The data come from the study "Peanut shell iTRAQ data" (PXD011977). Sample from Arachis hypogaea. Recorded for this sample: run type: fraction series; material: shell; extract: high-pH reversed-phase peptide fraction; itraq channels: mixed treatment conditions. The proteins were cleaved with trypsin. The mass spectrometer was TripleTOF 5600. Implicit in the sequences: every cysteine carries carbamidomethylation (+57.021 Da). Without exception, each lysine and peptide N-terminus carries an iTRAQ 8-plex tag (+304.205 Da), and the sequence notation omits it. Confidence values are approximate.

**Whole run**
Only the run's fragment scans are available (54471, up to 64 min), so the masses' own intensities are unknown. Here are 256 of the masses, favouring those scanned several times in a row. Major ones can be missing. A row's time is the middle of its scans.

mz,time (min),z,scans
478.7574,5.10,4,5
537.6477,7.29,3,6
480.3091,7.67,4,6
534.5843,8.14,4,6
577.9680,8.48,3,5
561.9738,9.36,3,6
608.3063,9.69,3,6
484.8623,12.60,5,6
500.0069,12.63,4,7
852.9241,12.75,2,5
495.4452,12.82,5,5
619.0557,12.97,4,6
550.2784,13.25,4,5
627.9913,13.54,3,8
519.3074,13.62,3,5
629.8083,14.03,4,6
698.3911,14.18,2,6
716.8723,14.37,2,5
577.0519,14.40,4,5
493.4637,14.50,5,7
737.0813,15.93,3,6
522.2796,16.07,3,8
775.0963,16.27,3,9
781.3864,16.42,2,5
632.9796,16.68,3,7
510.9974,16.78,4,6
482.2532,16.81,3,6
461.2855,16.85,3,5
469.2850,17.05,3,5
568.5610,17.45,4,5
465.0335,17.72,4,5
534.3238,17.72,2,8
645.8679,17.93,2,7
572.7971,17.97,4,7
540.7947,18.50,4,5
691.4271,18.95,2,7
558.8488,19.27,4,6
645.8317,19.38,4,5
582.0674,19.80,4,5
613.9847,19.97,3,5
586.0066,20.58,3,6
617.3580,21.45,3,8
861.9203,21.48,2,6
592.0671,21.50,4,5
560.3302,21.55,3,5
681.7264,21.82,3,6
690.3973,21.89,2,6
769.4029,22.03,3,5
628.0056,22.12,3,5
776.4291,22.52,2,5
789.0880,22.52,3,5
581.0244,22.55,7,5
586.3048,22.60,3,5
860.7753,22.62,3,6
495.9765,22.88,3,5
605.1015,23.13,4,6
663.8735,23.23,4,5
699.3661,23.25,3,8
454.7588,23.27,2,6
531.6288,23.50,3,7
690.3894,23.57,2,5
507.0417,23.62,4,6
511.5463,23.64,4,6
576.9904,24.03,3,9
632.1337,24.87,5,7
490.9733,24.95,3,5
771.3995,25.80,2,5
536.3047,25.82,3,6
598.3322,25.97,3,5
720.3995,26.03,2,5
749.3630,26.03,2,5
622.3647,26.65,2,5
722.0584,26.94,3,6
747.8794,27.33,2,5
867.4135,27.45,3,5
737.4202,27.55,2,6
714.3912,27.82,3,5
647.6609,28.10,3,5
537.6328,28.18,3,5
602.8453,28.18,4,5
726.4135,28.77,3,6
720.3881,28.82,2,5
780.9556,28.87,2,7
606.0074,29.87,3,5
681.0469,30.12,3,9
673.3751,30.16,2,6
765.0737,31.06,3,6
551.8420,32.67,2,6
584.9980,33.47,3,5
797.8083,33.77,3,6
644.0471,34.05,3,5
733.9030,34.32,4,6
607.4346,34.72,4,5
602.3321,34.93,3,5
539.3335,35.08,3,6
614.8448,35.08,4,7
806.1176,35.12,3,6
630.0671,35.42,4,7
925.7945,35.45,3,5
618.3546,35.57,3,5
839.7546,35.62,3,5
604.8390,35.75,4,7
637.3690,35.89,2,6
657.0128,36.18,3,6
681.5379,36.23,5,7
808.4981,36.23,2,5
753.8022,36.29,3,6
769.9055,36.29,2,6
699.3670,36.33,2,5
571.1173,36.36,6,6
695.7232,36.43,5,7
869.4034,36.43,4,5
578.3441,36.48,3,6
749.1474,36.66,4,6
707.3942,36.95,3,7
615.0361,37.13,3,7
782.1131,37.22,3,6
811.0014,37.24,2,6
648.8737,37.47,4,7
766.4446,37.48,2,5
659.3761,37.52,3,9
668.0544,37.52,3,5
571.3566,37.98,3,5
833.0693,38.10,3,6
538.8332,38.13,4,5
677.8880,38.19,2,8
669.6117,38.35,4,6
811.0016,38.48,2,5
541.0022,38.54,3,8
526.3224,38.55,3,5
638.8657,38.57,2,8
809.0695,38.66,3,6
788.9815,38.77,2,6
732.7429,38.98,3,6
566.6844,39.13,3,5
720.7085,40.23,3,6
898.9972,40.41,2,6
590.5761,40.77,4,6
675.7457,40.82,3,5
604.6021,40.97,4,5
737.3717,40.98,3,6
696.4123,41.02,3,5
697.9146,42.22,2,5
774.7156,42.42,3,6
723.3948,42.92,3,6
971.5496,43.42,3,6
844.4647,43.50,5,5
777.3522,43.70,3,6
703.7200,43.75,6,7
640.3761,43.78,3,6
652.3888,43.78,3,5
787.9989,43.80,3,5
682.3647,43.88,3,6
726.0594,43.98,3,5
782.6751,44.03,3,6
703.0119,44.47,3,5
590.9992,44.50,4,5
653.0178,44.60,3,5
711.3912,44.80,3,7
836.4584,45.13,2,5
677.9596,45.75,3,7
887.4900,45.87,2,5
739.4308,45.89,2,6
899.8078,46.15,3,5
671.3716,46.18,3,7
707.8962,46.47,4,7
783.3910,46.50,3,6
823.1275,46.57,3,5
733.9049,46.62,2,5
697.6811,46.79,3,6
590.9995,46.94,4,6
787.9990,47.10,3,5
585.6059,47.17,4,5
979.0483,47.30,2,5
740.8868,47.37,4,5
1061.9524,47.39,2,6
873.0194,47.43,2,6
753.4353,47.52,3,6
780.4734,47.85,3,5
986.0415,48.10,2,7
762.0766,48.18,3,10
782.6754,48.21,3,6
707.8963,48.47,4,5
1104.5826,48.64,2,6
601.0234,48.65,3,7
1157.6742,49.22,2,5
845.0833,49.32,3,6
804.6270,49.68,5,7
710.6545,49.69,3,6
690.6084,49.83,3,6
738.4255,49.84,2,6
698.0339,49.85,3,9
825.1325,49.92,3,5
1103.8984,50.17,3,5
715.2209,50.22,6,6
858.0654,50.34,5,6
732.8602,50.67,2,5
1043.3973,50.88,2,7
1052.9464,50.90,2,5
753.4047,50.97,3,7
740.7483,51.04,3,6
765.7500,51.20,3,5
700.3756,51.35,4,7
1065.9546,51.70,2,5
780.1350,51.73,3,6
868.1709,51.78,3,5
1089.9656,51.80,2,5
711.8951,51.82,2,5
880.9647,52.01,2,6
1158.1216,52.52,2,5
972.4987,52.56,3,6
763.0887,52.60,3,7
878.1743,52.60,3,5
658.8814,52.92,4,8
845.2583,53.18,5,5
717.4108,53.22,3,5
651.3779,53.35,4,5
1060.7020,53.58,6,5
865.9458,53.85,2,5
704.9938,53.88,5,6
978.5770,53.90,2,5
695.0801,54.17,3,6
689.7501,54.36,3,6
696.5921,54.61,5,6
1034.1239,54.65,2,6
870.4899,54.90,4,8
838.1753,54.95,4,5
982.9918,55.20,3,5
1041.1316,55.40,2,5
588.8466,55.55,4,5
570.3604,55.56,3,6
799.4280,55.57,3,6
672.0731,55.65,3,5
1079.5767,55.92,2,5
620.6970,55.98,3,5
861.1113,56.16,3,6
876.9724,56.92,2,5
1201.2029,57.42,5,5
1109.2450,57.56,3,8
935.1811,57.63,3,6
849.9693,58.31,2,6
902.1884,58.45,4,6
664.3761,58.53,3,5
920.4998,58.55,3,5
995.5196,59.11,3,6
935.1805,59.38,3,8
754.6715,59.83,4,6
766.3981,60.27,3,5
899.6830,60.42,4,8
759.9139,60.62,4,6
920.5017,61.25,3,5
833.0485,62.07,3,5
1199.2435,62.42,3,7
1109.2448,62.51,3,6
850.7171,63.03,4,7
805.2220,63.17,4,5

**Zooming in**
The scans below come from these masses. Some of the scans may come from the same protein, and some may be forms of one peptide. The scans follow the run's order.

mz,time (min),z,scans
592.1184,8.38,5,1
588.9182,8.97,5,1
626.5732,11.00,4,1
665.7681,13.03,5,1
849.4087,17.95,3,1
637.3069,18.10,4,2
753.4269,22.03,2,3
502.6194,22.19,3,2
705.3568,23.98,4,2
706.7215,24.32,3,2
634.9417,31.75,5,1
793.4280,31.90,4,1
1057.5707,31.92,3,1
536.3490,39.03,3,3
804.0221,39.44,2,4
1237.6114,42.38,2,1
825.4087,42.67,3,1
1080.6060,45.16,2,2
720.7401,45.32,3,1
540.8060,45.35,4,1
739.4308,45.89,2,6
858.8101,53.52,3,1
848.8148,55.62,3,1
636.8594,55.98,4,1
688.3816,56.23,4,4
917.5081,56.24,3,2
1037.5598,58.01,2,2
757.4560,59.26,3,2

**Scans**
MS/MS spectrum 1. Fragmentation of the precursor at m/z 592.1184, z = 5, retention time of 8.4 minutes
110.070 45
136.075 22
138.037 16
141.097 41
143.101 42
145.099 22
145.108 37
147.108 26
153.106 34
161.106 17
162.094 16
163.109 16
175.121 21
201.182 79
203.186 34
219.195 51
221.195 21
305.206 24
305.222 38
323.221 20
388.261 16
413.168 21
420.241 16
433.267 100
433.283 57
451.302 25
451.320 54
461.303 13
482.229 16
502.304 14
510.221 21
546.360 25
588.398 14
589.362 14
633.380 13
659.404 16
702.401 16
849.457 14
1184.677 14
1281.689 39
Ranking:
1. QISSEM(ox)SCKPPGEEIAHK 90%
Fragment matches:
110.070 45 H immonium
136.075 22 ?
138.037 16 ?
141.097 41 ?
143.101 42 ?
145.099 22 ?
145.108 37 ?
147.108 26 ?
153.106 34 ?
161.106 17 ?
162.094 16 ?
163.109 16 ?
175.121 21 ?
201.182 79 ?
203.186 34 ?
219.195 51 ?
221.195 21 ?
305.206 24 ?
305.222 38 ?
323.221 20 ?
388.261 16 ?
413.168 21 ?
420.241 16 ?
433.267 100 b(1)
433.283 57 ?
451.302 25 ?
451.320 54 y(1)
461.303 13 ?
482.229 16 ?
502.304 14 ?
510.221 21 ?
546.360 25 b(2)
588.398 14 ?
589.362 14 ?
633.380 13 b(3)
659.404 16 y(3)
702.401 16 b(4)-H2O
849.457 14 b(5)
1184.677 14 y(8)
1281.689 39 y(9)

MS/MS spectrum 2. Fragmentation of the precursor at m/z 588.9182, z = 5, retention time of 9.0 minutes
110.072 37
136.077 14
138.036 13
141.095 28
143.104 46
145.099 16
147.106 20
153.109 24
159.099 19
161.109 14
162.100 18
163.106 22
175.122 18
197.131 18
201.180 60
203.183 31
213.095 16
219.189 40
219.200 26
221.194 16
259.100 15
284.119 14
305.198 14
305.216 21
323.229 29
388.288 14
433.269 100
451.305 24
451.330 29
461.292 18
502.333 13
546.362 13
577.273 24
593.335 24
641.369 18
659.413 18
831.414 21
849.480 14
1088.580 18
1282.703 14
Ranking: unidentified

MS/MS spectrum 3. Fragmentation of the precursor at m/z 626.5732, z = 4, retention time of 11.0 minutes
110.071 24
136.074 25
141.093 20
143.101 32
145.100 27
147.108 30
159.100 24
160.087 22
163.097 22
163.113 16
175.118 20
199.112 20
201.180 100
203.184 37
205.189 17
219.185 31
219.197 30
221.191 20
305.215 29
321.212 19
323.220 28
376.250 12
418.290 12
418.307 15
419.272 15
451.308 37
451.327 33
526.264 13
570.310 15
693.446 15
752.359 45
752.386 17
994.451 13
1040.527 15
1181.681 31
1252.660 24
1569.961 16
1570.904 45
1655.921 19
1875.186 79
Ranking:
1. LSGHDPEVLPTETAPEYSTR 90%
Fragment matches:
110.071 24 H immonium
136.074 25 Y immonium
141.093 20 ?
143.101 32 ?
145.100 27 ?
147.108 30 ?
159.100 24 ?
160.087 22 ?
163.097 22 ?
163.113 16 ?
175.118 20 y(1)
199.112 20 ?
201.180 100 ?
203.184 37 ?
205.189 17 ?
219.185 31 ?
219.197 30 ?
221.191 20 ?
305.215 29 ?
321.212 19 ?
323.220 28 ?
376.250 12 ?
418.290 12 b(1)
418.307 15 ?
419.272 15 ?
451.308 37 ?
451.327 33 ?
526.264 13 y(4)
570.310 15 b(8)++
693.446 15 ?
752.359 45 y(6)
752.386 17 ?
994.451 13 ?
1040.527 15 b(7)
1181.681 31 ?
1252.660 24 b(9)
1569.961 16 ?
1570.904 45 ?
1655.921 19 ?
1875.186 79 ?

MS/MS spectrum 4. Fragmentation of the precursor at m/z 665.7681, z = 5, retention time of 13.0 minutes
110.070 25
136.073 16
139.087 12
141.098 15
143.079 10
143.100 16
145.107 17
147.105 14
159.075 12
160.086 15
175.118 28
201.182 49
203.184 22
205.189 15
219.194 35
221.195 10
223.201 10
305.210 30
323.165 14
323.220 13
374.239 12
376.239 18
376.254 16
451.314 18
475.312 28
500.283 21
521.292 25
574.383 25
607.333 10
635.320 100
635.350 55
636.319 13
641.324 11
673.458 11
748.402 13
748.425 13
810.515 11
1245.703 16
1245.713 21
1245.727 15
Ranking:
1. SENLAAASADNIDAKPESKPIDR 90%
Fragment matches:
110.070 25 ?
136.073 16 ?
139.087 12 ?
141.098 15 ?
143.079 10 ?
143.100 16 ?
145.107 17 ?
147.105 14 ?
159.075 12 ?
160.086 15 ?
175.118 28 y(1)
201.182 49 ?
203.184 22 ?
205.189 15 ?
219.194 35 ?
221.195 10 ?
223.201 10 ?
305.210 30 ?
323.165 14 ?
323.220 13 ?
374.239 12 ?
376.239 18 ?
376.254 16 ?
451.314 18 ?
475.312 28 ?
500.283 21 y(4)
521.292 25 b(2)
574.383 25 ?
607.333 10 a(3)
635.320 100 b(3)
635.350 55 ?
636.319 13 b(3) M+1
641.324 11 ?
673.458 11 ?
748.402 13 ?
748.425 13 b(4)
810.515 11 ?
1245.703 16 ?
1245.713 21 y(8)
1245.727 15 ?

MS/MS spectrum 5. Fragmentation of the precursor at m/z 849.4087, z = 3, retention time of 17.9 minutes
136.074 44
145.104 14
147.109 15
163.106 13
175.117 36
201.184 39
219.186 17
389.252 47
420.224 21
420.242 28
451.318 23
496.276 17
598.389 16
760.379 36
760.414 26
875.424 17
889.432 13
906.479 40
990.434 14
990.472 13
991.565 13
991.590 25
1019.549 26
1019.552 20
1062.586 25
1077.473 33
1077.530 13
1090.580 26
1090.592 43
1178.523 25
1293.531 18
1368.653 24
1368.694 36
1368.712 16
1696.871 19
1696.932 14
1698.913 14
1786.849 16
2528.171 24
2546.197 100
Ranking:
1. DRWSGLAYDTSDDQQDITR 99%
Fragment matches:
136.074 44 Y immonium
145.104 14 ?
147.109 15 ?
163.106 13 ?
175.117 36 y(1)
201.184 39 ?
219.186 17 ?
389.252 47 y(3)
420.224 21 ?
420.242 28 b(1)
451.318 23 ?
496.276 17 ?
598.389 16 ?
760.379 36 ?
760.414 26 ?
875.424 17 y(7)
889.432 13 b(5)-NH3
906.479 40 b(5)
990.434 14 y(8)
990.472 13 ?
991.565 13 a(6)
991.590 25 ?
1019.549 26 ?
1019.552 20 b(6)
1062.586 25 ?
1077.473 33 y(9)
1077.530 13 ?
1090.580 26 ?
1090.592 43 b(7)
1178.523 25 y(10)
1293.531 18 y(11)
1368.653 24 ?
1368.694 36 b(9)
1368.712 16 ?
1696.871 19 ?
1696.932 14 ?
1698.913 14 ?
1786.849 16 b(13)
2528.171 24 ?
2546.197 100 precursor

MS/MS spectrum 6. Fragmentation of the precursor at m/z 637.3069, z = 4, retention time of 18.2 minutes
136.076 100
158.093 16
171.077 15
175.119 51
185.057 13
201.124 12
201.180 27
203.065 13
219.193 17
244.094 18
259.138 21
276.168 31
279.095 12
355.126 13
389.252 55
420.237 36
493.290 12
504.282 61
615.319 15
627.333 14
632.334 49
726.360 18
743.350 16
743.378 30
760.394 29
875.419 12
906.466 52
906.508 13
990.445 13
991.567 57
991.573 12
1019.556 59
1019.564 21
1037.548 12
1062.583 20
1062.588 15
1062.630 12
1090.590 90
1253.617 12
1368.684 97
The same neutral mass as scan 5, at another charge and at about the same time. Recurring here: scan 5's b(5), b(6), b(7), b(9), y(1), y(3), y(7) and y(8).
Ranking:
1. DRWSGLAYDTSDDQQDITR 99%
Fragment matches:
136.076 100 Y immonium
158.093 16 y(1)-NH3
171.077 15 ?
175.119 51 y(1)
185.057 13 int SD-H2O
201.124 12 ?
201.180 27 ?
203.065 13 int SD
219.193 17 ?
244.094 18 int DQ
259.138 21 y(2)-NH3
276.168 31 y(2)
279.095 12 int YD
355.126 13 ?
389.252 55 y(3)
420.237 36 b(1)
493.290 12 ?
504.282 61 y(4)
615.319 15 y(5)-NH3
627.333 14 b(8)++
632.334 49 y(5)
726.360 18 b(10)-H2O++
743.350 16 ?
743.378 30 y(6)-NH3
760.394 29 y(6)
875.419 12 y(7)
906.466 52 b(5)
906.508 13 ?
990.445 13 y(8)
991.567 57 a(6)
991.573 12 ?
1019.556 59 b(6)
1019.564 21 ?
1037.548 12 ?
1062.583 20 ?
1062.588 15 ?
1062.630 12 ?
1090.590 90 b(7)
1253.617 12 ?
1368.684 97 b(9)

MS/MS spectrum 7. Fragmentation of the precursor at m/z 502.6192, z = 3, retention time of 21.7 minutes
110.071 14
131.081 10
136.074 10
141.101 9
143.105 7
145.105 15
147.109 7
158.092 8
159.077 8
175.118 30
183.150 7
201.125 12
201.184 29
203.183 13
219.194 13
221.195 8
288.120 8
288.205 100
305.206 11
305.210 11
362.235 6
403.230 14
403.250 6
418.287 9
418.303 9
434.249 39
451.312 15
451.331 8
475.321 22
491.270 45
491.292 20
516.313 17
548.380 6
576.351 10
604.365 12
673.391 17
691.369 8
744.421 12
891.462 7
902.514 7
Ranking:
1. EGISAEVIN(deam)LR 99%
Fragment matches:
110.071 14 ?
131.081 10 int SA-CO
136.074 10 ?
141.101 9 ?
143.105 7 ?
145.105 15 ?
147.109 7 ?
158.092 8 y(1)-NH3
159.077 8 int SA
175.118 30 y(1)
183.150 7 ?
201.125 12 int IS
201.184 29 ?
203.183 13 ?
219.194 13 ?
221.195 8 ?
288.120 8 int SAE
288.205 100 y(2)
305.206 11 ?
305.210 11 cleaved tag
362.235 6 ?
403.230 14 y(3)
403.250 6 ?
418.287 9 ?
418.303 9 ?
434.249 39 b(1)
451.312 15 ?
451.331 8 ?
475.321 22 ?
491.270 45 b(2)
491.292 20 ?
516.313 17 y(4)
548.380 6 ?
576.351 10 ?
604.365 12 b(3)
673.391 17 b(4)-H2O
691.369 8 ?
744.421 12 y(6)
891.462 7 b(6)
902.514 7 ?

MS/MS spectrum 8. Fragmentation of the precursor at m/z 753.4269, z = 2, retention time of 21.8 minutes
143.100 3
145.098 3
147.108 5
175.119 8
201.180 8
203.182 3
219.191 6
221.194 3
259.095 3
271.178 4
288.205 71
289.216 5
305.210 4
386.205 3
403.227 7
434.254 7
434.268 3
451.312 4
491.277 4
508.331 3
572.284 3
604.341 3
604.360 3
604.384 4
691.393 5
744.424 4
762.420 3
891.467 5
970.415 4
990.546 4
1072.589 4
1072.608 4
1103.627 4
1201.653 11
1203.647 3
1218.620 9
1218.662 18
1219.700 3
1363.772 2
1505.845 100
Same neutral mass as scan 7, at another charge and at about the same time. Recurring here: scan 7's b(1), b(2), b(3), b(6), y(1), y(2), y(3) and y(6).
Ranking:
1. EGISAEVIN(deam)LR 99%
Fragment matches:
143.100 3 ?
145.098 3 ?
147.108 5 ?
175.119 8 y(1)
201.180 8 ?
203.182 3 ?
219.191 6 ?
221.194 3 ?
259.095 3 ?
271.178 4 y(2)-NH3
288.205 71 y(2)
289.216 5 ?
305.210 4 cleaved tag
386.205 3 y(3)-NH3
403.227 7 y(3)
434.254 7 b(1)
434.268 3 ?
451.312 4 ?
491.277 4 b(2)
508.331 3 ?
572.284 3 ?
604.341 3 ?
604.360 3 b(3)
604.384 4 ?
691.393 5 b(4)
744.424 4 y(6)
762.420 3 b(5)
891.467 5 b(6)
970.415 4 ?
990.546 4 b(7)
1072.589 4 ?
1072.608 4 y(10)
1103.627 4 b(8)
1201.653 11 ?
1203.647 3 ?
1218.620 9 ?
1218.662 18 b(9)
1219.700 3 ?
1363.772 2 ?
1505.845 100 precursor

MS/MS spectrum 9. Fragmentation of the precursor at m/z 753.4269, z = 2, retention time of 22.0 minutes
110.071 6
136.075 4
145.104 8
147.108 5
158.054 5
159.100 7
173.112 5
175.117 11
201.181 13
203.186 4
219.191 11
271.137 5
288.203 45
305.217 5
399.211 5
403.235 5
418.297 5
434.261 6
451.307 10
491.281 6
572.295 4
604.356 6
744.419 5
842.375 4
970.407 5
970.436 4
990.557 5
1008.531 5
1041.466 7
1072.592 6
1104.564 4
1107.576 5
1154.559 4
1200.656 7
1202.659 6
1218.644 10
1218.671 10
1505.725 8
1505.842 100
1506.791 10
The same precursor as scan 8 and at about the same time. The peaks in common include scan 8's b(3), b(7), b(9), y(1), y(2), y(3), y(6) and y(10).
Ranking:
1. EGISAEVIN(deam)LR 99%
Fragment matches:
110.071 6 ?
136.075 4 ?
145.104 8 ?
147.108 5 ?
158.054 5 ?
159.100 7 ?
173.112 5 ?
175.117 11 y(1)
201.181 13 ?
203.186 4 ?
219.191 11 ?
271.137 5 ?
288.203 45 y(2)
305.217 5 ?
399.211 5 ?
403.235 5 y(3)
418.297 5 ?
434.261 6 b(1)
451.307 10 ?
491.281 6 b(2)
572.295 4 ?
604.356 6 b(3)
744.419 5 y(6)
842.375 4 ?
970.407 5 ?
970.436 4 ?
990.557 5 b(7)
1008.531 5 ?
1041.466 7 ?
1072.592 6 y(10)
1104.564 4 ?
1107.576 5 ?
1154.559 4 ?
1200.656 7 b(9)-H2O
1202.659 6 ?
1218.644 10 b(9)
1218.671 10 ?
1505.725 8 ?
1505.842 100 precursor
1506.791 10 ?

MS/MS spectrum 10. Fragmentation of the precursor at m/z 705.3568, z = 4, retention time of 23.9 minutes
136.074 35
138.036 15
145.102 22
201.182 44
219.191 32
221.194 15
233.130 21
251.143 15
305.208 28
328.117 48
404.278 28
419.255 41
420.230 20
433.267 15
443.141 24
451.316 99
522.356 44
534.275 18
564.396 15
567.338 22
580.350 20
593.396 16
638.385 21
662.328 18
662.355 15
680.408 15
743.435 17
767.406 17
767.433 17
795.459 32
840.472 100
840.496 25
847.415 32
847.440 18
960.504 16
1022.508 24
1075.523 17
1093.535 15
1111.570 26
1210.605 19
Ranking:
1. NN(deam)QQGIDPDDVYSQVPYEK 65%
2. N(deam)NQQGIDPDDVYSQVPYEK 35%
Positional isomers that this scan does not fully resolve.
Fragment matches under the best match:
136.074 35 Y immonium
138.036 15 ?
145.102 22 ?
201.182 44 ?
219.191 32 ?
221.194 15 ?
233.130 21 ?
251.143 15 ?
305.208 28 cleaved tag
328.117 48 ?
404.278 28 ?
419.255 41 b(1)
420.230 20 ?
433.267 15 ?
443.141 24 int DPDD
451.316 99 y(1)
522.356 44 ?
534.275 18 b(2)
564.396 15 ?
567.338 22 ?
580.350 20 y(2)
593.396 16 ?
638.385 21 ?
662.328 18 b(3)
662.355 15 ?
680.408 15 ?
743.435 17 y(3)
767.406 17 ?
767.433 17 ?
795.459 32 ?
840.472 100 y(4)
840.496 25 ?
847.415 32 b(5)
847.440 18 ?
960.504 16 b(6)
1022.508 24 ?
1075.523 17 b(7)
1093.535 15 ?
1111.570 26 ?
1210.605 19 ?

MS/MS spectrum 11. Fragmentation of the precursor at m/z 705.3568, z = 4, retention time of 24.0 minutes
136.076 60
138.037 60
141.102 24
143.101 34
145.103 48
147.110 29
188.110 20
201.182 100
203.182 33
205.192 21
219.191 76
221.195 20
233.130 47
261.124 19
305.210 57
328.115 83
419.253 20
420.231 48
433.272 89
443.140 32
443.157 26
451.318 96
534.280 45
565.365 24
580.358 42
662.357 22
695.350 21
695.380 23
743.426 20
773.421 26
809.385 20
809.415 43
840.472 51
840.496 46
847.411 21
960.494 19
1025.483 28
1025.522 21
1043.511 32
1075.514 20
Ranking:
1. NN(deam)QQGIDPDDVYSQVPYEK 65%
2. N(deam)NQQGIDPDDVYSQVPYEK 30%
Positional isomers that this scan does not fully resolve.
Fragment matches under the best match:
136.076 60 Y immonium
138.037 60 ?
141.102 24 ?
143.101 34 ?
145.103 48 ?
147.110 29 ?
188.110 20 ?
201.182 100 ?
203.182 33 ?
205.192 21 ?
219.191 76 ?
221.195 20 ?
233.130 47 ?
261.124 19 ?
305.210 57 cleaved tag
328.115 83 int DPD
419.253 20 b(1)
420.231 48 ?
433.272 89 ?
443.140 32 int DPDD
443.157 26 ?
451.318 96 y(1)
534.280 45 b(2)
565.365 24 ?
580.358 42 y(2)
662.357 22 ?
695.350 21 ?
695.380 23 ?
743.426 20 y(3)
773.421 26 ?
809.385 20 ?
809.415 43 ?
840.472 51 y(4)
840.496 46 ?
847.411 21 b(5)
960.494 19 b(6)
1025.483 28 ?
1025.522 21 ?
1043.511 32 ?
1075.514 20 b(7)

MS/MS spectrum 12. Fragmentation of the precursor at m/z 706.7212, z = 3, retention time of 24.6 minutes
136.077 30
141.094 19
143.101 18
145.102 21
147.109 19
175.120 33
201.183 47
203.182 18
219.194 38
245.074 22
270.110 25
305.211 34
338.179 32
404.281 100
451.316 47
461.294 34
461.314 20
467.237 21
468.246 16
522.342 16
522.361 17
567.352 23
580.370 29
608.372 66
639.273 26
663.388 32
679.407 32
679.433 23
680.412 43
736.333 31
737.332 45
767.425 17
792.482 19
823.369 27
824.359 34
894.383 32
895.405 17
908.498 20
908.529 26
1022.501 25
Ranking:
1. VYAEEGSAVLDSAAK 99%
Fragment matches:
136.077 30 Y immonium
141.094 19 ?
143.101 18 ?
145.102 21 ?
147.109 19 ?
175.120 33 ?
201.183 47 ?
203.182 18 ?
219.194 38 ?
245.074 22 ?
270.110 25 ?
305.211 34 cleaved tag
338.179 32 ?
404.281 100 b(1)
451.316 47 y(1)
461.294 34 ?
461.314 20 ?
467.237 21 ?
468.246 16 ?
522.342 16 ?
522.361 17 y(2)
567.352 23 b(2)
580.370 29 ?
608.372 66 ?
639.273 26 ?
663.388 32 y(4)-NH3
679.407 32 ?
679.433 23 ?
680.412 43 y(4)
736.333 31 ?
737.332 45 ?
767.425 17 b(4)
792.482 19 ?
823.369 27 ?
824.359 34 ?
894.383 32 ?
895.405 17 ?
908.498 20 ?
908.529 26 y(6)
1022.501 25 b(7)-H2O

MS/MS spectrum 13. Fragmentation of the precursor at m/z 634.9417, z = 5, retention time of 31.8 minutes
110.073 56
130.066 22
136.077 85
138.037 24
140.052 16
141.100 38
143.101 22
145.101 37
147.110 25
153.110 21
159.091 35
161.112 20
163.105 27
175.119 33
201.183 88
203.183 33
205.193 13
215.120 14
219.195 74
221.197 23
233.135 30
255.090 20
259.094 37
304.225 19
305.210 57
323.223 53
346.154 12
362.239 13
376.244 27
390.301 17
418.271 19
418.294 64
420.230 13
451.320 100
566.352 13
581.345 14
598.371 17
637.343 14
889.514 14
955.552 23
Ranking:
1. GDGSGAQVVAHELAHSWTGNLITNK 45%
2. something unlisted 55%
Fragment matches:
110.073 56 H immonium
130.066 22 ?
136.077 85 ?
138.037 24 ?
140.052 16 ?
141.100 38 ?
143.101 22 ?
145.101 37 ?
147.110 25 ?
153.110 21 ?
159.091 35 W immonium
161.112 20 ?
163.105 27 ?
175.119 33 ?
201.183 88 ?
203.183 33 ?
205.193 13 ?
215.120 14 ?
219.195 74 ?
221.197 23 ?
233.135 30 ?
255.090 20 ?
259.094 37 ?
304.225 19 ?
305.210 57 ?
323.223 53 ?
346.154 12 ?
362.239 13 b(1)
376.244 27 ?
390.301 17 ?
418.271 19 ?
418.294 64 ?
420.230 13 ?
451.320 100 y(1)
566.352 13 ?
581.345 14 ?
598.371 17 ?
637.343 14 ?
889.514 14 ?
955.552 23 ?

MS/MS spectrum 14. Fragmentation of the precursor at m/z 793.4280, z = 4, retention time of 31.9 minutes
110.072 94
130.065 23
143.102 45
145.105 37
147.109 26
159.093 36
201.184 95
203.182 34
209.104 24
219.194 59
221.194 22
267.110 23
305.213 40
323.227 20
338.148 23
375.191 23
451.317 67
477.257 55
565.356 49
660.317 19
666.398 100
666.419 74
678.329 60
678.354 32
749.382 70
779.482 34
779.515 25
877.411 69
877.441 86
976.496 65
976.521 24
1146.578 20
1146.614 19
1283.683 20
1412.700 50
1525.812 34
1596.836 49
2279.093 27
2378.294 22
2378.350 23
Ranking:
1. GDGSGAQVVAHELAHSWTGNLITNK 99%
Fragment matches:
110.072 94 H immonium
130.065 23 ?
143.102 45 ?
145.105 37 ?
147.109 26 ?
159.093 36 W immonium
201.184 95 ?
203.182 34 ?
209.104 24 int AH
219.194 59 ?
221.194 22 ?
267.110 23 int HE
305.213 40 cleaved tag
323.227 20 ?
338.148 23 ?
375.191 23 ?
451.317 67 y(1)
477.257 55 b(2)
565.356 49 y(2)
660.317 19 b(5)-H2O
666.398 100 ?
666.419 74 y(3)
678.329 60 b(5)
678.354 32 ?
749.382 70 b(6)
779.482 34 y(4)
779.515 25 ?
877.411 69 ?
877.441 86 b(7)
976.496 65 b(8)
976.521 24 ?
1146.578 20 ?
1146.614 19 b(10)
1283.683 20 b(11)
1412.700 50 b(12)
1525.812 34 b(13)
1596.836 49 b(14)
2279.093 27 b(20)
2378.294 22 ?
2378.350 23 ?

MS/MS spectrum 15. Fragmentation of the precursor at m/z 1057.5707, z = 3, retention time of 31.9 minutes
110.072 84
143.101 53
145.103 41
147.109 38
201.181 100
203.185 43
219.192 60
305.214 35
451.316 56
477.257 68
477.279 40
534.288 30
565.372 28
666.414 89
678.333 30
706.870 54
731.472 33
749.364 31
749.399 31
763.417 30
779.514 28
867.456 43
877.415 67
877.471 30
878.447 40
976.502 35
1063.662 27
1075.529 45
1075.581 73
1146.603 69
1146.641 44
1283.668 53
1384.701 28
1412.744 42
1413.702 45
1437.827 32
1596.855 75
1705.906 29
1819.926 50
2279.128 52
The same neutral mass as scan 14, in a different charge state and at about the same time. The peaks in common include that scan's b(5), b(8), b(10), b(11), b(14), b(20), y(1) and y(3).
Ranking:
1. GDGSGAQVVAHELAHSWTGNLITNK 99%
Fragment matches:
110.072 84 H immonium
143.101 53 ?
145.103 41 ?
147.109 38 ?
201.181 100 ?
203.185 43 ?
219.192 60 ?
305.214 35 cleaved tag
451.316 56 y(1)
477.257 68 b(2)
477.279 40 ?
534.288 30 b(3)
565.372 28 y(2)
666.414 89 y(3)
678.333 30 b(5)
706.870 54 b(12)++
731.472 33 ?
749.364 31 b(6)
749.399 31 ?
763.417 30 b(13)++
779.514 28 y(4)
867.456 43 b(15)++
877.415 67 b(7)
877.471 30 ?
878.447 40 ?
976.502 35 b(8)
1063.662 27 y(7)
1075.529 45 ?
1075.581 73 b(9)
1146.603 69 b(10)
1146.641 44 ?
1283.668 53 b(11)
1384.701 28 ?
1412.744 42 b(12)
1413.702 45 ?
1437.827 32 y(10)
1596.855 75 b(14)
1705.906 29 ?
1819.926 50 ?
2279.128 52 b(20)

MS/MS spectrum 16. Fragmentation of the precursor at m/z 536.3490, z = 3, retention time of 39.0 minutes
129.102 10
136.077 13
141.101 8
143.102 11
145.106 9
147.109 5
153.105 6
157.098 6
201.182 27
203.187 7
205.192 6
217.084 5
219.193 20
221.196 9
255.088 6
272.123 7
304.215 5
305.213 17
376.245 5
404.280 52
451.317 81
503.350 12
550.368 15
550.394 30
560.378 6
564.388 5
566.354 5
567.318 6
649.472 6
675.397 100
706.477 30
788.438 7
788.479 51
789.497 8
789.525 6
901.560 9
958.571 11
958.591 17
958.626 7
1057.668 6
Ranking:
1. VVGDLIGVVK 99%
Fragment matches:
129.102 10 int VG-CO
136.077 13 ?
141.101 8 ?
143.102 11 ?
145.106 9 ?
147.109 5 ?
153.105 6 ?
157.098 6 int VG
201.182 27 ?
203.187 7 ?
205.192 6 ?
217.084 5 ?
219.193 20 ?
221.196 9 ?
255.088 6 ?
272.123 7 int VGD
304.215 5 ?
305.213 17 cleaved tag
376.245 5 ?
404.280 52 b(1)
451.317 81 y(1)
503.350 12 b(2)
550.368 15 ?
550.394 30 y(2)
560.378 6 b(3)
564.388 5 ?
566.354 5 ?
567.318 6 ?
649.472 6 ?
675.397 100 b(4)
706.477 30 y(4)
788.438 7 ?
788.479 51 b(5)
789.497 8 ?
789.525 6 ?
901.560 9 b(6)
958.571 11 ?
958.591 17 b(7)
958.626 7 ?
1057.668 6 b(8)

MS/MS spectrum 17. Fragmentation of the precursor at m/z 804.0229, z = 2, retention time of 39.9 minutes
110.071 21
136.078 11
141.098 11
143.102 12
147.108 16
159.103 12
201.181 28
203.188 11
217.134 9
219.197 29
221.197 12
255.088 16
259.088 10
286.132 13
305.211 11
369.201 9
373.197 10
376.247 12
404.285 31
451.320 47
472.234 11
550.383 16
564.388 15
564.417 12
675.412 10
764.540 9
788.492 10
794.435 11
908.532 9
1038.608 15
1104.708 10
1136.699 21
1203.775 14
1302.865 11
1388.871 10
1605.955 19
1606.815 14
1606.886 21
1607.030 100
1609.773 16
Same neutral mass as scan 16, at another charge. The peaks in common include that scan's b(1), b(4), b(5) and y(1).
Ranking:
1. VVGDLIGVVK 99%
Fragment matches:
110.071 21 ?
136.078 11 ?
141.098 11 ?
143.102 12 ?
147.108 16 ?
159.103 12 ?
201.181 28 ?
203.188 11 ?
217.134 9 ?
219.197 29 ?
221.197 12 ?
255.088 16 ?
259.088 10 ?
286.132 13 ?
305.211 11 ?
369.201 9 ?
373.197 10 ?
376.247 12 ?
404.285 31 b(1)
451.320 47 y(1)
472.234 11 ?
550.383 16 ?
564.388 15 ?
564.417 12 ?
675.412 10 b(4)
764.540 9 ?
788.492 10 b(5)
794.435 11 ?
908.532 9 ?
1038.608 15 ?
1104.708 10 y(8)
1136.699 21 ?
1203.775 14 y(9)
1302.865 11 ?
1388.871 10 ?
1605.955 19 ?
1606.815 14 ?
1606.886 21 ?
1607.030 100 ?
1609.773 16 ?

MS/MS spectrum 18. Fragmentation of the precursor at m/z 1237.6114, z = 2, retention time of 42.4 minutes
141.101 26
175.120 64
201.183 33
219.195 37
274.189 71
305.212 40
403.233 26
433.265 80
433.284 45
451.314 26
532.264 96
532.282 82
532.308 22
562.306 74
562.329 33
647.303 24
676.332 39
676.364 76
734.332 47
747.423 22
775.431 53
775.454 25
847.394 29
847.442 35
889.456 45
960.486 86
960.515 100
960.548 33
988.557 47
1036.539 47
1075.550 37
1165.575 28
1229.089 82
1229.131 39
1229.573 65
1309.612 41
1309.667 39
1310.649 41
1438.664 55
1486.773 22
Ranking:
1. QENVNFESFDILSDEEVR 99%
Fragment matches:
141.101 26 ?
175.120 64 y(1)
201.183 33 ?
219.195 37 ?
274.189 71 y(2)
305.212 40 cleaved tag
403.233 26 y(3)
433.265 80 b(1)
433.284 45 ?
451.314 26 ?
532.264 96 y(4)
532.282 82 ?
532.308 22 ?
562.306 74 b(2)
562.329 33 ?
647.303 24 y(5)
676.332 39 ?
676.364 76 b(3)
734.332 47 y(6)
747.423 22 ?
775.431 53 b(4)
775.454 25 ?
847.394 29 ?
847.442 35 ?
889.456 45 b(5)
960.486 86 y(8)
960.515 100 ?
960.548 33 ?
988.557 47 ?
1036.539 47 b(6)
1075.550 37 ?
1165.575 28 b(7)
1229.089 82 precursor-NH3++
1229.131 39 ?
1229.573 65 ?
1309.612 41 y(11)
1309.667 39 ?
1310.649 41 ?
1438.664 55 y(12)
1486.773 22 ?

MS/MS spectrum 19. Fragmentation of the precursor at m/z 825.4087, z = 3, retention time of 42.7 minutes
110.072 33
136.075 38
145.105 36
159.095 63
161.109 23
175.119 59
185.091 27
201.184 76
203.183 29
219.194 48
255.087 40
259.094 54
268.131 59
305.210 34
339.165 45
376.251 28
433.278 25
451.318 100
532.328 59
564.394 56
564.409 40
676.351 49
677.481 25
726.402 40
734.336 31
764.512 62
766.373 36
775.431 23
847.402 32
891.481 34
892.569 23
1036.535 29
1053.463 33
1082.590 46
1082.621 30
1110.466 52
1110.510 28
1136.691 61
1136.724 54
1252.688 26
Same neutral mass as scan 18, in a different charge state and at about the same time. Recurring here: scan 18's b(3), b(4), b(6), y(1) and y(6).
Ranking:
1. QENVNFESFDILSDEEVR 90%
Fragment matches:
110.072 33 ?
136.075 38 ?
145.105 36 ?
159.095 63 ?
161.109 23 ?
175.119 59 y(1)
185.091 27 ?
201.184 76 ?
203.183 29 ?
219.194 48 ?
255.087 40 ?
259.094 54 ?
268.131 59 ?
305.210 34 ?
339.165 45 ?
376.251 28 ?
433.278 25 b(1)
451.318 100 ?
532.328 59 ?
564.394 56 ?
564.409 40 ?
676.351 49 b(3)
677.481 25 ?
726.402 40 ?
734.336 31 y(6)
764.512 62 ?
766.373 36 ?
775.431 23 b(4)
847.402 32 y(7)
891.481 34 ?
892.569 23 ?
1036.535 29 b(6)
1053.463 33 ?
1082.590 46 ?
1082.621 30 ?
1110.466 52 ?
1110.510 28 ?
1136.691 61 ?
1136.724 54 ?
1252.688 26 ?

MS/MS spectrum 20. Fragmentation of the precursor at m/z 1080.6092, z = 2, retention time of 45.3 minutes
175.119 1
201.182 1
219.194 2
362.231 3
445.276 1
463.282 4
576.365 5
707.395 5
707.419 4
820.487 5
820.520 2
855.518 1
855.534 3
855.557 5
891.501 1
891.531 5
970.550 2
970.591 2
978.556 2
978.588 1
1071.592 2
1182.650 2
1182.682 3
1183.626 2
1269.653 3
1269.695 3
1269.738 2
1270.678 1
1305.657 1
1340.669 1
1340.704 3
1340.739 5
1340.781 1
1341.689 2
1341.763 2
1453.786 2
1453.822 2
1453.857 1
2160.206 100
Ranking:
1. GTLMIASPDDLAAIQALR 99%
Fragment matches:
175.119 1 y(1)
201.182 1 ?
219.194 2 ?
362.231 3 b(1)
445.276 1 b(2)-H2O
463.282 4 b(2)
576.365 5 b(3)
707.395 5 b(4)
707.419 4 ?
820.487 5 b(5)
820.520 2 ?
855.518 1 ?
855.534 3 y(8)
855.557 5 ?
891.501 1 ?
891.531 5 b(6)
970.550 2 y(9)
970.591 2 ?
978.556 2 b(7)
978.588 1 ?
1071.592 2 precursor-H2O++
1182.650 2 y(11)
1182.682 3 ?
1183.626 2 ?
1269.653 3 ?
1269.695 3 y(12)
1269.738 2 ?
1270.678 1 ?
1305.657 1 b(10)
1340.669 1 ?
1340.704 3 y(13)
1340.739 5 ?
1340.781 1 ?
1341.689 2 ?
1341.763 2 ?
1453.786 2 y(14)
1453.822 2 ?
1453.857 1 ?
2160.206 100 ?

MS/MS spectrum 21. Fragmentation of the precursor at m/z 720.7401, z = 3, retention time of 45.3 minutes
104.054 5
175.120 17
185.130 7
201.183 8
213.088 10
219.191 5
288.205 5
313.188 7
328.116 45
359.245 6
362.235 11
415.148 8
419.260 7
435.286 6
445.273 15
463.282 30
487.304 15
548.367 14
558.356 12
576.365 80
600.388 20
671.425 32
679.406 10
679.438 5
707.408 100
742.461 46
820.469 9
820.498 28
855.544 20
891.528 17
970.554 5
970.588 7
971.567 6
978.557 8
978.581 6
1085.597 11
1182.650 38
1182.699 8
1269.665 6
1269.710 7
Same neutral mass as scan 20, in a different charge state and at about the same time. Recurring here: scan 20's b(4), b(5), b(6), b(7), y(1), y(8), y(9) and y(11).
Ranking:
1. GTLMIASPDDLAAIQALR 99%
Fragment matches:
104.054 5 M immonium
175.120 17 y(1)
185.130 7 int IA
201.183 8 ?
213.088 10 int PD
219.191 5 ?
288.205 5 y(2)
313.188 7 int AIQ
328.116 45 int PDD
359.245 6 y(3)
362.235 11 b(1)
415.148 8 int SPDD
419.260 7 ?
435.286 6 a(2)
445.273 15 b(2)-H2O
463.282 30 b(2)
487.304 15 y(4)
548.367 14 a(3)
558.356 12 b(3)-H2O
576.365 80 b(3)
600.388 20 y(5)
671.425 32 y(6)
679.406 10 ?
679.438 5 ?
707.408 100 b(4)
742.461 46 y(7)
820.469 9 ?
820.498 28 b(5)
855.544 20 y(8)
891.528 17 b(6)
970.554 5 y(9)
970.588 7 ?
971.567 6 ?
978.557 8 b(7)
978.581 6 ?
1085.597 11 y(10)
1182.650 38 y(11)
1182.699 8 ?
1269.665 6 y(12)
1269.710 7 ?

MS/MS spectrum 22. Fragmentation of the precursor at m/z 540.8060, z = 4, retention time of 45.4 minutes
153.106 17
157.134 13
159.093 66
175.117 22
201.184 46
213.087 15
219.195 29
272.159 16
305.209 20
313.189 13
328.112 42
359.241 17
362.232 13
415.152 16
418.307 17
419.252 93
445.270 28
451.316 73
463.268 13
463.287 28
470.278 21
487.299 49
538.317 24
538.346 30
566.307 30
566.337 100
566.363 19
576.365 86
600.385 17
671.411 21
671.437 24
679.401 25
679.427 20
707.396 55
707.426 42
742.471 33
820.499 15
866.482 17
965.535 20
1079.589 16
Same neutral mass as scan 21, in a different charge state and at about the same time. Recurring here: scan 21's b(4), b(5), y(1), y(3), y(4), y(5), y(6) and y(7).
Ranking:
1. GTLMIASPDDLAAIQALR 99%
Fragment matches:
153.106 17 ?
157.134 13 ?
159.093 66 ?
175.117 22 y(1)
201.184 46 ?
213.087 15 ?
219.195 29 ?
272.159 16 int IAS
305.209 20 ?
313.189 13 int AIQ
328.112 42 int PDD
359.241 17 y(3)
362.232 13 b(1)
415.152 16 ?
418.307 17 ?
419.252 93 ?
445.270 28 b(2)-H2O
451.316 73 ?
463.268 13 ?
463.287 28 b(2)
470.278 21 y(4)-NH3
487.299 49 y(4)
538.317 24 ?
538.346 30 ?
566.307 30 ?
566.337 100 ?
566.363 19 ?
576.365 86 b(3)
600.385 17 y(5)
671.411 21 y(6)
671.437 24 ?
679.401 25 ?
679.427 20 ?
707.396 55 b(4)
707.426 42 ?
742.471 33 y(7)
820.499 15 b(5)
866.482 17 ?
965.535 20 ?
1079.589 16 ?

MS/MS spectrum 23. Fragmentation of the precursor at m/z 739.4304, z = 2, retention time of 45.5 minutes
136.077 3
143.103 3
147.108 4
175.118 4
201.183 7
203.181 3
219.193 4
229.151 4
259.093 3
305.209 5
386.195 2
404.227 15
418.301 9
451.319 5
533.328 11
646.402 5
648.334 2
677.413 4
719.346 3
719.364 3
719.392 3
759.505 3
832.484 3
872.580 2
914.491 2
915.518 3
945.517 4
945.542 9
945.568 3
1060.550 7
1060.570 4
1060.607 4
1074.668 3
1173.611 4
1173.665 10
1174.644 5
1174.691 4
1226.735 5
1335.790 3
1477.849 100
Ranking:
1. LDLLLSDAASR 99%
Fragment matches:
136.077 3 ?
143.103 3 ?
147.108 4 ?
175.118 4 y(1)
201.183 7 ?
203.181 3 ?
219.193 4 ?
229.151 4 ?
259.093 3 ?
305.209 5 ?
386.195 2 ?
404.227 15 y(4)
418.301 9 b(1)
451.319 5 ?
533.328 11 b(2)
646.402 5 b(3)
648.334 2 ?
677.413 4 ?
719.346 3 ?
719.364 3 y(7)
719.392 3 ?
759.505 3 b(4)
832.484 3 ?
872.580 2 b(5)
914.491 2 ?
915.518 3 ?
945.517 4 ?
945.542 9 y(9)
945.568 3 ?
1060.550 7 ?
1060.570 4 y(10)
1060.607 4 ?
1074.668 3 ?
1173.611 4 ?
1173.665 10 ?
1174.644 5 ?
1174.691 4 ?
1226.735 5 ?
1335.790 3 ?
1477.849 100 ?

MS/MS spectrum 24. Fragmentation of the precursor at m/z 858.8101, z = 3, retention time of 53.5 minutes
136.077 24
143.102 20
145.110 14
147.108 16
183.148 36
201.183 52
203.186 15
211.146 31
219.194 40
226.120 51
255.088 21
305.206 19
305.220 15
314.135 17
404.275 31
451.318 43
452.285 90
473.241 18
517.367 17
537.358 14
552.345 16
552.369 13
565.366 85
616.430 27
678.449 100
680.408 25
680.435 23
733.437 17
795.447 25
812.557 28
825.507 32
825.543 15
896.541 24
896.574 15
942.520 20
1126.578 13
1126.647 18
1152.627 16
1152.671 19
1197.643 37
Ranking:
1. FLIFAN(deam)DAPQPLFDGATK 95%
Fragment matches:
136.077 24 ?
143.102 20 ?
145.110 14 ?
147.108 16 ?
183.148 36 int PL-CO
201.183 52 ?
203.186 15 ?
211.146 31 int PL
219.194 40 ?
226.120 51 int PQ
255.088 21 ?
305.206 19 ?
305.220 15 ?
314.135 17 ?
404.275 31 ?
451.318 43 y(1)
452.285 90 b(1)
473.241 18 int PLFD
517.367 17 ?
537.358 14 ?
552.345 16 ?
552.369 13 y(2)
565.366 85 b(2)
616.430 27 ?
678.449 100 b(3)
680.408 25 ?
680.435 23 y(4)
733.437 17 ?
795.447 25 y(5)
812.557 28 ?
825.507 32 b(4)
825.543 15 ?
896.541 24 b(5)
896.574 15 ?
942.520 20 y(6)
1126.578 13 ?
1126.647 18 ?
1152.627 16 ?
1152.671 19 y(8)
1197.643 37 b(8)

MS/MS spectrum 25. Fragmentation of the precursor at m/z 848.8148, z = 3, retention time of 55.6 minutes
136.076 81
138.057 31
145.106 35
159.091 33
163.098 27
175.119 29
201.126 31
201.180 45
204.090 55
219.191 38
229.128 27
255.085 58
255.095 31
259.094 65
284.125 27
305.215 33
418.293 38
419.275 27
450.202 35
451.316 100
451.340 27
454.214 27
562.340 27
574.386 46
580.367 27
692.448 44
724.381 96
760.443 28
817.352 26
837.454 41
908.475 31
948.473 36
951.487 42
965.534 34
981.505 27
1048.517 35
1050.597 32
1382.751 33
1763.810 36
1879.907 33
Ranking:
1. LSSSSANVGQFVEEILQK 90%
Fragment matches:
136.076 81 ?
138.057 31 ?
145.106 35 ?
159.091 33 ?
163.098 27 ?
175.119 29 ?
201.126 31 ?
201.180 45 ?
204.090 55 ?
219.191 38 ?
229.128 27 ?
255.085 58 ?
255.095 31 ?
259.094 65 ?
284.125 27 ?
305.215 33 ?
418.293 38 b(1)
419.275 27 ?
450.202 35 ?
451.316 100 y(1)
451.340 27 ?
454.214 27 ?
562.340 27 y(2)-NH3
574.386 46 ?
580.367 27 ?
692.448 44 y(3)
724.381 96 ?
760.443 28 ?
817.352 26 ?
837.454 41 b(6)
908.475 31 ?
948.473 36 ?
951.487 42 b(7)
965.534 34 ?
981.505 27 ?
1048.517 35 ?
1050.597 32 ?
1382.751 33 ?
1763.810 36 ?
1879.907 33 ?

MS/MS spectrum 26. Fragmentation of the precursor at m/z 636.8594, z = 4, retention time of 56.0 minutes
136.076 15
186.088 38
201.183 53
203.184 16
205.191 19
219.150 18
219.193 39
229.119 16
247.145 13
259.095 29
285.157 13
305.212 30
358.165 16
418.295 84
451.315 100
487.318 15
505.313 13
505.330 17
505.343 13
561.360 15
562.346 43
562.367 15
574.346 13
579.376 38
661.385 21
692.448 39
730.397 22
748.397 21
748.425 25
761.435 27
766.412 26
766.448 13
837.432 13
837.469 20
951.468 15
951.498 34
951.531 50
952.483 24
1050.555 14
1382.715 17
Same neutral mass as scan 25, in a different charge state and at about the same time. Shared peaks include scan 25's b(1), b(6), b(7), y(1) and y(3).
Ranking:
1. LSSSSANVGQFVEEILQK 99%
Fragment matches:
136.076 15 ?
186.088 38 int AN
201.183 53 ?
203.184 16 ?
205.191 19 ?
219.150 18 int FV-CO
219.193 39 ?
229.119 16 int VE
247.145 13 int FV
259.095 29 ?
285.157 13 int ANV
305.212 30 cleaved tag
358.165 16 ?
418.295 84 b(1)
451.315 100 y(1)
487.318 15 b(2)-H2O
505.313 13 ?
505.330 17 b(2)
505.343 13 ?
561.360 15 y(2)-H2O
562.346 43 y(2)-NH3
562.367 15 ?
574.346 13 b(3)-H2O
579.376 38 y(2)
661.385 21 b(4)-H2O
692.448 39 y(3)
730.397 22 ?
748.397 21 ?
748.425 25 b(5)-H2O
761.435 27 ?
766.412 26 b(5)
766.448 13 ?
837.432 13 ?
837.469 20 b(6)
951.468 15 ?
951.498 34 b(7)
951.531 50 ?
952.483 24 ?
1050.555 14 b(8)
1382.715 17 b(11)

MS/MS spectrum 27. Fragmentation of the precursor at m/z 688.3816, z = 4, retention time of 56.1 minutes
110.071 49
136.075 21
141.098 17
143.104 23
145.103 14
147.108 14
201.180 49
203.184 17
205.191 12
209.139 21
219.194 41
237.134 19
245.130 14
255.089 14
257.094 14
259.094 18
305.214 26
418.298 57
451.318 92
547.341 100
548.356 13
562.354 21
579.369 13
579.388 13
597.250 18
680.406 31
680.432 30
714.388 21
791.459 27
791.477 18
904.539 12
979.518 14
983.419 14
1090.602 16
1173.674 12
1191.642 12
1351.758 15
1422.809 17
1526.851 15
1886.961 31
Ranking:
1. LEPFIADTVHVMNDAITQK 99%
Fragment matches:
110.071 49 H immonium
136.075 21 ?
141.098 17 ?
143.104 23 ?
145.103 14 ?
147.108 14 ?
201.180 49 ?
203.184 17 ?
205.191 12 ?
209.139 21 int VH-CO
219.194 41 ?
237.134 19 int VH
245.130 14 int PF
255.089 14 ?
257.094 14 ?
259.094 18 ?
305.214 26 cleaved tag
418.298 57 b(1)
451.318 92 y(1)
547.341 100 b(2)
548.356 13 ?
562.354 21 y(2)-NH3
579.369 13 y(2)
579.388 13 ?
597.250 18 ?
680.406 31 ?
680.432 30 y(3)
714.388 21 b(10)++
791.459 27 b(4)
791.477 18 ?
904.539 12 b(5)
979.518 14 b(15)++
983.419 14 ?
1090.602 16 b(7)
1173.674 12 ?
1191.642 12 b(8)
1351.758 15 ?
1422.809 17 ?
1526.851 15 b(11)
1886.961 31 b(14)

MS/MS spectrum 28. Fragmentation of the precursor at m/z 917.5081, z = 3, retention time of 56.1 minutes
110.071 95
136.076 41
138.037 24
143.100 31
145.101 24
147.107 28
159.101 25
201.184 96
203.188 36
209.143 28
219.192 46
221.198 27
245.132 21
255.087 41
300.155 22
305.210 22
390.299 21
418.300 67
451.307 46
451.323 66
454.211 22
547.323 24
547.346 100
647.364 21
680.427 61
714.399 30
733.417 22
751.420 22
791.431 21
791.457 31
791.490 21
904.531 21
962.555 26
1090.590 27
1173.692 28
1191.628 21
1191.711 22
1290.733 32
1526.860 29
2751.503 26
Same neutral mass as scan 27, at another charge and at about the same time. Shared peaks include that scan's b(2), b(4), b(5), b(7), b(10)++, b(11), y(1) and y(3).
Ranking:
1. LEPFIADTVHVMNDAITQK 99%
Fragment matches:
110.071 95 H immonium
136.076 41 ?
138.037 24 ?
143.100 31 ?
145.101 24 ?
147.107 28 ?
159.101 25 ?
201.184 96 ?
203.188 36 ?
209.143 28 ?
219.192 46 ?
221.198 27 ?
245.132 21 int PF
255.087 41 ?
300.155 22 int IAD
305.210 22 ?
390.299 21 a(1)
418.300 67 b(1)
451.307 46 ?
451.323 66 y(1)
454.211 22 ?
547.323 24 y(7)++
547.346 100 b(2)
647.364 21 ?
680.427 61 y(3)
714.399 30 b(10)++
733.417 22 ?
751.420 22 ?
791.431 21 ?
791.457 31 b(4)
791.490 21 ?
904.531 21 b(5)
962.555 26 y(6)-NH3
1090.590 27 b(7)
1173.692 28 ?
1191.628 21 ?
1191.711 22 ?
1290.733 32 b(9)
1526.860 29 b(11)
2751.503 26 ?

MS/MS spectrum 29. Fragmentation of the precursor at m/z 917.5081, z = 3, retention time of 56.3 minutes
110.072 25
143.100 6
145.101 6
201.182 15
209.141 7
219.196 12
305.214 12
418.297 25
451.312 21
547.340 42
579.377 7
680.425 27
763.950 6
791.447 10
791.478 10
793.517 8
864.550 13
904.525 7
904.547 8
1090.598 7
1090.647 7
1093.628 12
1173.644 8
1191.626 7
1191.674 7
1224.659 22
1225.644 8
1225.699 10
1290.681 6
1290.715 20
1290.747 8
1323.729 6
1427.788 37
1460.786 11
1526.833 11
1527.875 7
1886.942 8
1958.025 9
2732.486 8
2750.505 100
The same precursor as scan 28 and at about the same time. Shared peaks include scan 28's b(2), b(4), b(5), b(7), b(9), b(11), y(1) and y(3).
Ranking:
1. LEPFIADTVHVMNDAITQK 99%
Fragment matches:
110.072 25 H immonium
143.100 6 ?
145.101 6 ?
201.182 15 ?
209.141 7 ?
219.196 12 ?
305.214 12 cleaved tag
418.297 25 b(1)
451.312 21 y(1)
547.340 42 b(2)
579.377 7 y(2)
680.425 27 y(3)
763.950 6 ?
791.447 10 b(4)
791.478 10 ?
793.517 8 y(4)
864.550 13 y(5)
904.525 7 ?
904.547 8 b(5)
1090.598 7 b(7)
1090.647 7 ?
1093.628 12 y(7)
1173.644 8 b(8)-H2O
1191.626 7 ?
1191.674 7 b(8)
1224.659 22 y(8)
1225.644 8 ?
1225.699 10 ?
1290.681 6 ?
1290.715 20 b(9)
1290.747 8 ?
1323.729 6 y(9)
1427.788 37 b(10)
1460.786 11 y(10)
1526.833 11 b(11)
1527.875 7 ?
1886.942 8 b(14)
1958.025 9 b(15)
2732.486 8 ?
2750.505 100 precursor

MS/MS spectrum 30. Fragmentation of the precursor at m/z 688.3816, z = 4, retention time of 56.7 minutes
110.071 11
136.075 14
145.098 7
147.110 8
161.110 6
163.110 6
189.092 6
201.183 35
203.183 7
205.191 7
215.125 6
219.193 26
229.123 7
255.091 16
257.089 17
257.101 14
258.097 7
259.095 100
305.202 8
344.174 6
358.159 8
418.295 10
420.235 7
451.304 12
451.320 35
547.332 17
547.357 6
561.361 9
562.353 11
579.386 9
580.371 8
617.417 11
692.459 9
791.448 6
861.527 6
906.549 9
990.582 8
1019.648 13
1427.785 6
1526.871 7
Same precursor as scan 27. Recurring here: that scan's b(1), b(2), b(4), b(11) and y(1).
Ranking:
1. LEPFIADTVHVMNDAITQK 90%
Fragment matches:
110.071 11 H immonium
136.075 14 ?
145.098 7 ?
147.110 8 ?
161.110 6 ?
163.110 6 ?
189.092 6 ?
201.183 35 ?
203.183 7 ?
205.191 7 ?
215.125 6 ?
219.193 26 ?
229.123 7 ?
255.091 16 ?
257.089 17 ?
257.101 14 ?
258.097 7 ?
259.095 100 ?
305.202 8 ?
344.174 6 ?
358.159 8 ?
418.295 10 b(1)
420.235 7 ?
451.304 12 ?
451.320 35 y(1)
547.332 17 b(2)
547.357 6 ?
561.361 9 ?
562.353 11 y(2)-NH3
579.386 9 y(2)
580.371 8 ?
617.417 11 ?
692.459 9 ?
791.448 6 b(4)
861.527 6 ?
906.549 9 ?
990.582 8 ?
1019.648 13 ?
1427.785 6 b(10)
1526.871 7 b(11)

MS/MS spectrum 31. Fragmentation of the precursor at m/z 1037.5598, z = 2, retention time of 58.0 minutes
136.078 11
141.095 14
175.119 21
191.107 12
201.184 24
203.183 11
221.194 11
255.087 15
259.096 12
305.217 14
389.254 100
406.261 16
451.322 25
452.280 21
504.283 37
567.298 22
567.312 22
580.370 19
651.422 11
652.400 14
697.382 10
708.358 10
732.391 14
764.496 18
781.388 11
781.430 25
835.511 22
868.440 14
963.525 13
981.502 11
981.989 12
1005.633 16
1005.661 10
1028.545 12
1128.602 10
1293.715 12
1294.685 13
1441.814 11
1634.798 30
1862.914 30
Ranking:
1. FDVDSLFTLVEN(deam)TLR 99%
Fragment matches:
136.078 11 ?
141.095 14 ?
175.119 21 y(1)
191.107 12 ?
201.184 24 ?
203.183 11 ?
221.194 11 ?
255.087 15 ?
259.096 12 ?
305.217 14 cleaved tag
389.254 100 y(3)
406.261 16 ?
451.322 25 ?
452.280 21 b(1)
504.283 37 y(4)
567.298 22 ?
567.312 22 b(2)
580.370 19 ?
651.422 11 ?
652.400 14 ?
697.382 10 ?
708.358 10 ?
732.391 14 y(6)
764.496 18 ?
781.388 11 b(4)
781.430 25 ?
835.511 22 ?
868.440 14 b(5)
963.525 13 b(6)-H2O
981.502 11 b(6)
981.989 12 ?
1005.633 16 ?
1005.661 10 ?
1028.545 12 precursor-H2O++
1128.602 10 b(7)
1293.715 12 y(11)
1294.685 13 ?
1441.814 11 b(10)
1634.798 30 ?
1862.914 30 ?

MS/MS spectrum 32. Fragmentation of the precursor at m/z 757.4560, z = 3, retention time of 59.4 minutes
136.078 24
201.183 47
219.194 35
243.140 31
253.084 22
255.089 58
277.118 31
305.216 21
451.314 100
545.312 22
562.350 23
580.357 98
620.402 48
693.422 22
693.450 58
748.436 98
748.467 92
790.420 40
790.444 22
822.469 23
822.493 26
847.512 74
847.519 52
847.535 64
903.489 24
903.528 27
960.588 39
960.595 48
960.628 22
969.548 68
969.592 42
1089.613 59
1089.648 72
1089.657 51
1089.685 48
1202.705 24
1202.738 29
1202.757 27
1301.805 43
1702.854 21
Ranking:
1. TTLQVIELVFELEK 99%
Fragment matches:
136.078 24 ?
201.183 47 ?
219.194 35 ?
243.140 31 ?
253.084 22 ?
255.089 58 ?
277.118 31 int FE
305.216 21 ?
451.314 100 y(1)
545.312 22 ?
562.350 23 y(2)-H2O
580.357 98 y(2)
620.402 48 b(3)
693.422 22 ?
693.450 58 y(3)
748.436 98 b(4)
748.467 92 ?
790.420 40 ?
790.444 22 ?
822.469 23 ?
822.493 26 y(4)
847.512 74 ?
847.519 52 b(5)
847.535 64 ?
903.489 24 ?
903.528 27 ?
960.588 39 ?
960.595 48 b(6)
960.628 22 ?
969.548 68 y(5)
969.592 42 ?
1089.613 59 ?
1089.648 72 b(7)
1089.657 51 ?
1089.685 48 ?
1202.705 24 ?
1202.738 29 b(8)
1202.757 27 ?
1301.805 43 b(9)
1702.854 21 ?

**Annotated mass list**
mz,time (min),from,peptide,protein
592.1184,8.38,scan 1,QISSEM(ox)SCKPPGEEIAHK,Protein SIEVE ELEMENT OCCLUSION B (A0A445BHW9)
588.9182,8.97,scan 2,unlabelled,-
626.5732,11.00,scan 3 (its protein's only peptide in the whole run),LSGHDPEVLPTETAPEYSTR,MBD domain-containing protein (A0A445D642) (rests on one peptide)
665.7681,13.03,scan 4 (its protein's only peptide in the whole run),SENLAAASADNIDAKPESKPIDR,UBX domain-containing protein (A0A445DNJ9) (rests on one peptide)
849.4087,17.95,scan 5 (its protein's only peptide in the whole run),DRWSGLAYDTSDDQQDITR,"Ribulose bisphosphate carboxylase/oxygenase activase, chloroplastic (A0A445EBQ2) (rests on one peptide)"
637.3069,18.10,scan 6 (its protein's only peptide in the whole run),DRWSGLAYDTSDDQQDITR,"Ribulose bisphosphate carboxylase/oxygenase activase, chloroplastic (A0A445EBQ2) (rests on one peptide)"
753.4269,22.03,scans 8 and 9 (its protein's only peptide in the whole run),EGISAEVIN(deam)LR,Pyruvate dehydrogenase E1 component subunit beta (A0A444ZM49) (rests on one peptide)
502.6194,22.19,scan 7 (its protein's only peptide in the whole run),EGISAEVIN(deam)LR,Pyruvate dehydrogenase E1 component subunit beta (A0A444ZM49) (rests on one peptide)
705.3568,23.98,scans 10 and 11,NN(deam)QQGIDPDDVYSQVPYEK (site uncertain),Leucine aminopeptidase (A0A444XUU8)
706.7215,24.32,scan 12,VYAEEGSAVLDSAAK,Leucine aminopeptidase (A0A444XUU8)
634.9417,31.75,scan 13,GDGSGAQVVAHELAHSWTGNLITNK (only a guess),"Leucine aminopeptidase (A0A444XUU8), if the peptide is right"
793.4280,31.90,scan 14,GDGSGAQVVAHELAHSWTGNLITNK,Leucine aminopeptidase (A0A444XUU8)
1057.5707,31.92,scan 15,GDGSGAQVVAHELAHSWTGNLITNK,Leucine aminopeptidase (A0A444XUU8)
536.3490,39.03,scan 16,VVGDLIGVVK,PURA
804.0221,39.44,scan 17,VVGDLIGVVK,PURA
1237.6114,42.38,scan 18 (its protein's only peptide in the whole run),QENVNFESFDILSDEEVR,Thioredoxin domain-containing protein (A0A444ZWJ4) (rests on one peptide)
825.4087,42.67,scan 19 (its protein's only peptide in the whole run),QENVNFESFDILSDEEVR,Thioredoxin domain-containing protein (A0A444ZWJ4) (rests on one peptide)
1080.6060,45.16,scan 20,GTLMIASPDDLAAIQALR,ER membrane protein complex subunit 1 (A0A445B4I2)
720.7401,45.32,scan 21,GTLMIASPDDLAAIQALR,ER membrane protein complex subunit 1 (A0A445B4I2)
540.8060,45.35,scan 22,GTLMIASPDDLAAIQALR,ER membrane protein complex subunit 1 (A0A445B4I2)
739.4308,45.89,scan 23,LDLLLSDAASR,PURA
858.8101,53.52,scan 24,FLIFAN(deam)DAPQPLFDGATK,Protein SIEVE ELEMENT OCCLUSION B (A0A445BHW9)
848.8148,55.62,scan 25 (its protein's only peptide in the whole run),LSSSSANVGQFVEEILQK,YbaK/aminoacyl-tRNA synthetase-associated domain-containing protein (A0A445C9R6) (rests on one peptide)
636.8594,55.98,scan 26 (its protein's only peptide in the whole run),LSSSSANVGQFVEEILQK,YbaK/aminoacyl-tRNA synthetase-associated domain-containing protein (A0A445C9R6) (rests on one peptide)
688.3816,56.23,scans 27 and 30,LEPFIADTVHVMNDAITQK,PURA
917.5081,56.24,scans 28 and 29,LEPFIADTVHVMNDAITQK,PURA
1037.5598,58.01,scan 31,FDVDSLFTLVEN(deam)TLR,Protein SIEVE ELEMENT OCCLUSION B (A0A445BHW9)
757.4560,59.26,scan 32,TTLQVIELVFELEK,Protein SIEVE ELEMENT OCCLUSION B (A0A445BHW9)

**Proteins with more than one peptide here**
- Scans 1, 24, 31 and 32: 4 peptides of Protein SIEVE ELEMENT OCCLUSION B (Ahy_A09g043248, A0A445BHW9). These scans cover residues 43-57, 95-112, 191-204 and 304-321 of its 671 residues.
- Scans 10, 11, 12, 14 and 15: 3 peptides of Leucine aminopeptidase (Ahy_B09g099503, A0A444XUU8). These scans cover residues 226-240, 293-317 and 375-393 of its 609 residues. Scan 13 may belong here too.
- Scans 16, 17, 23, 27, 28, 29 and 30: 3 peptides of Adenylosuccinate synthetase, chloroplastic (PURA, A0A444ZJY2). These scans cover residues 223-233, 258-276 and 319-328 of its 486 residues.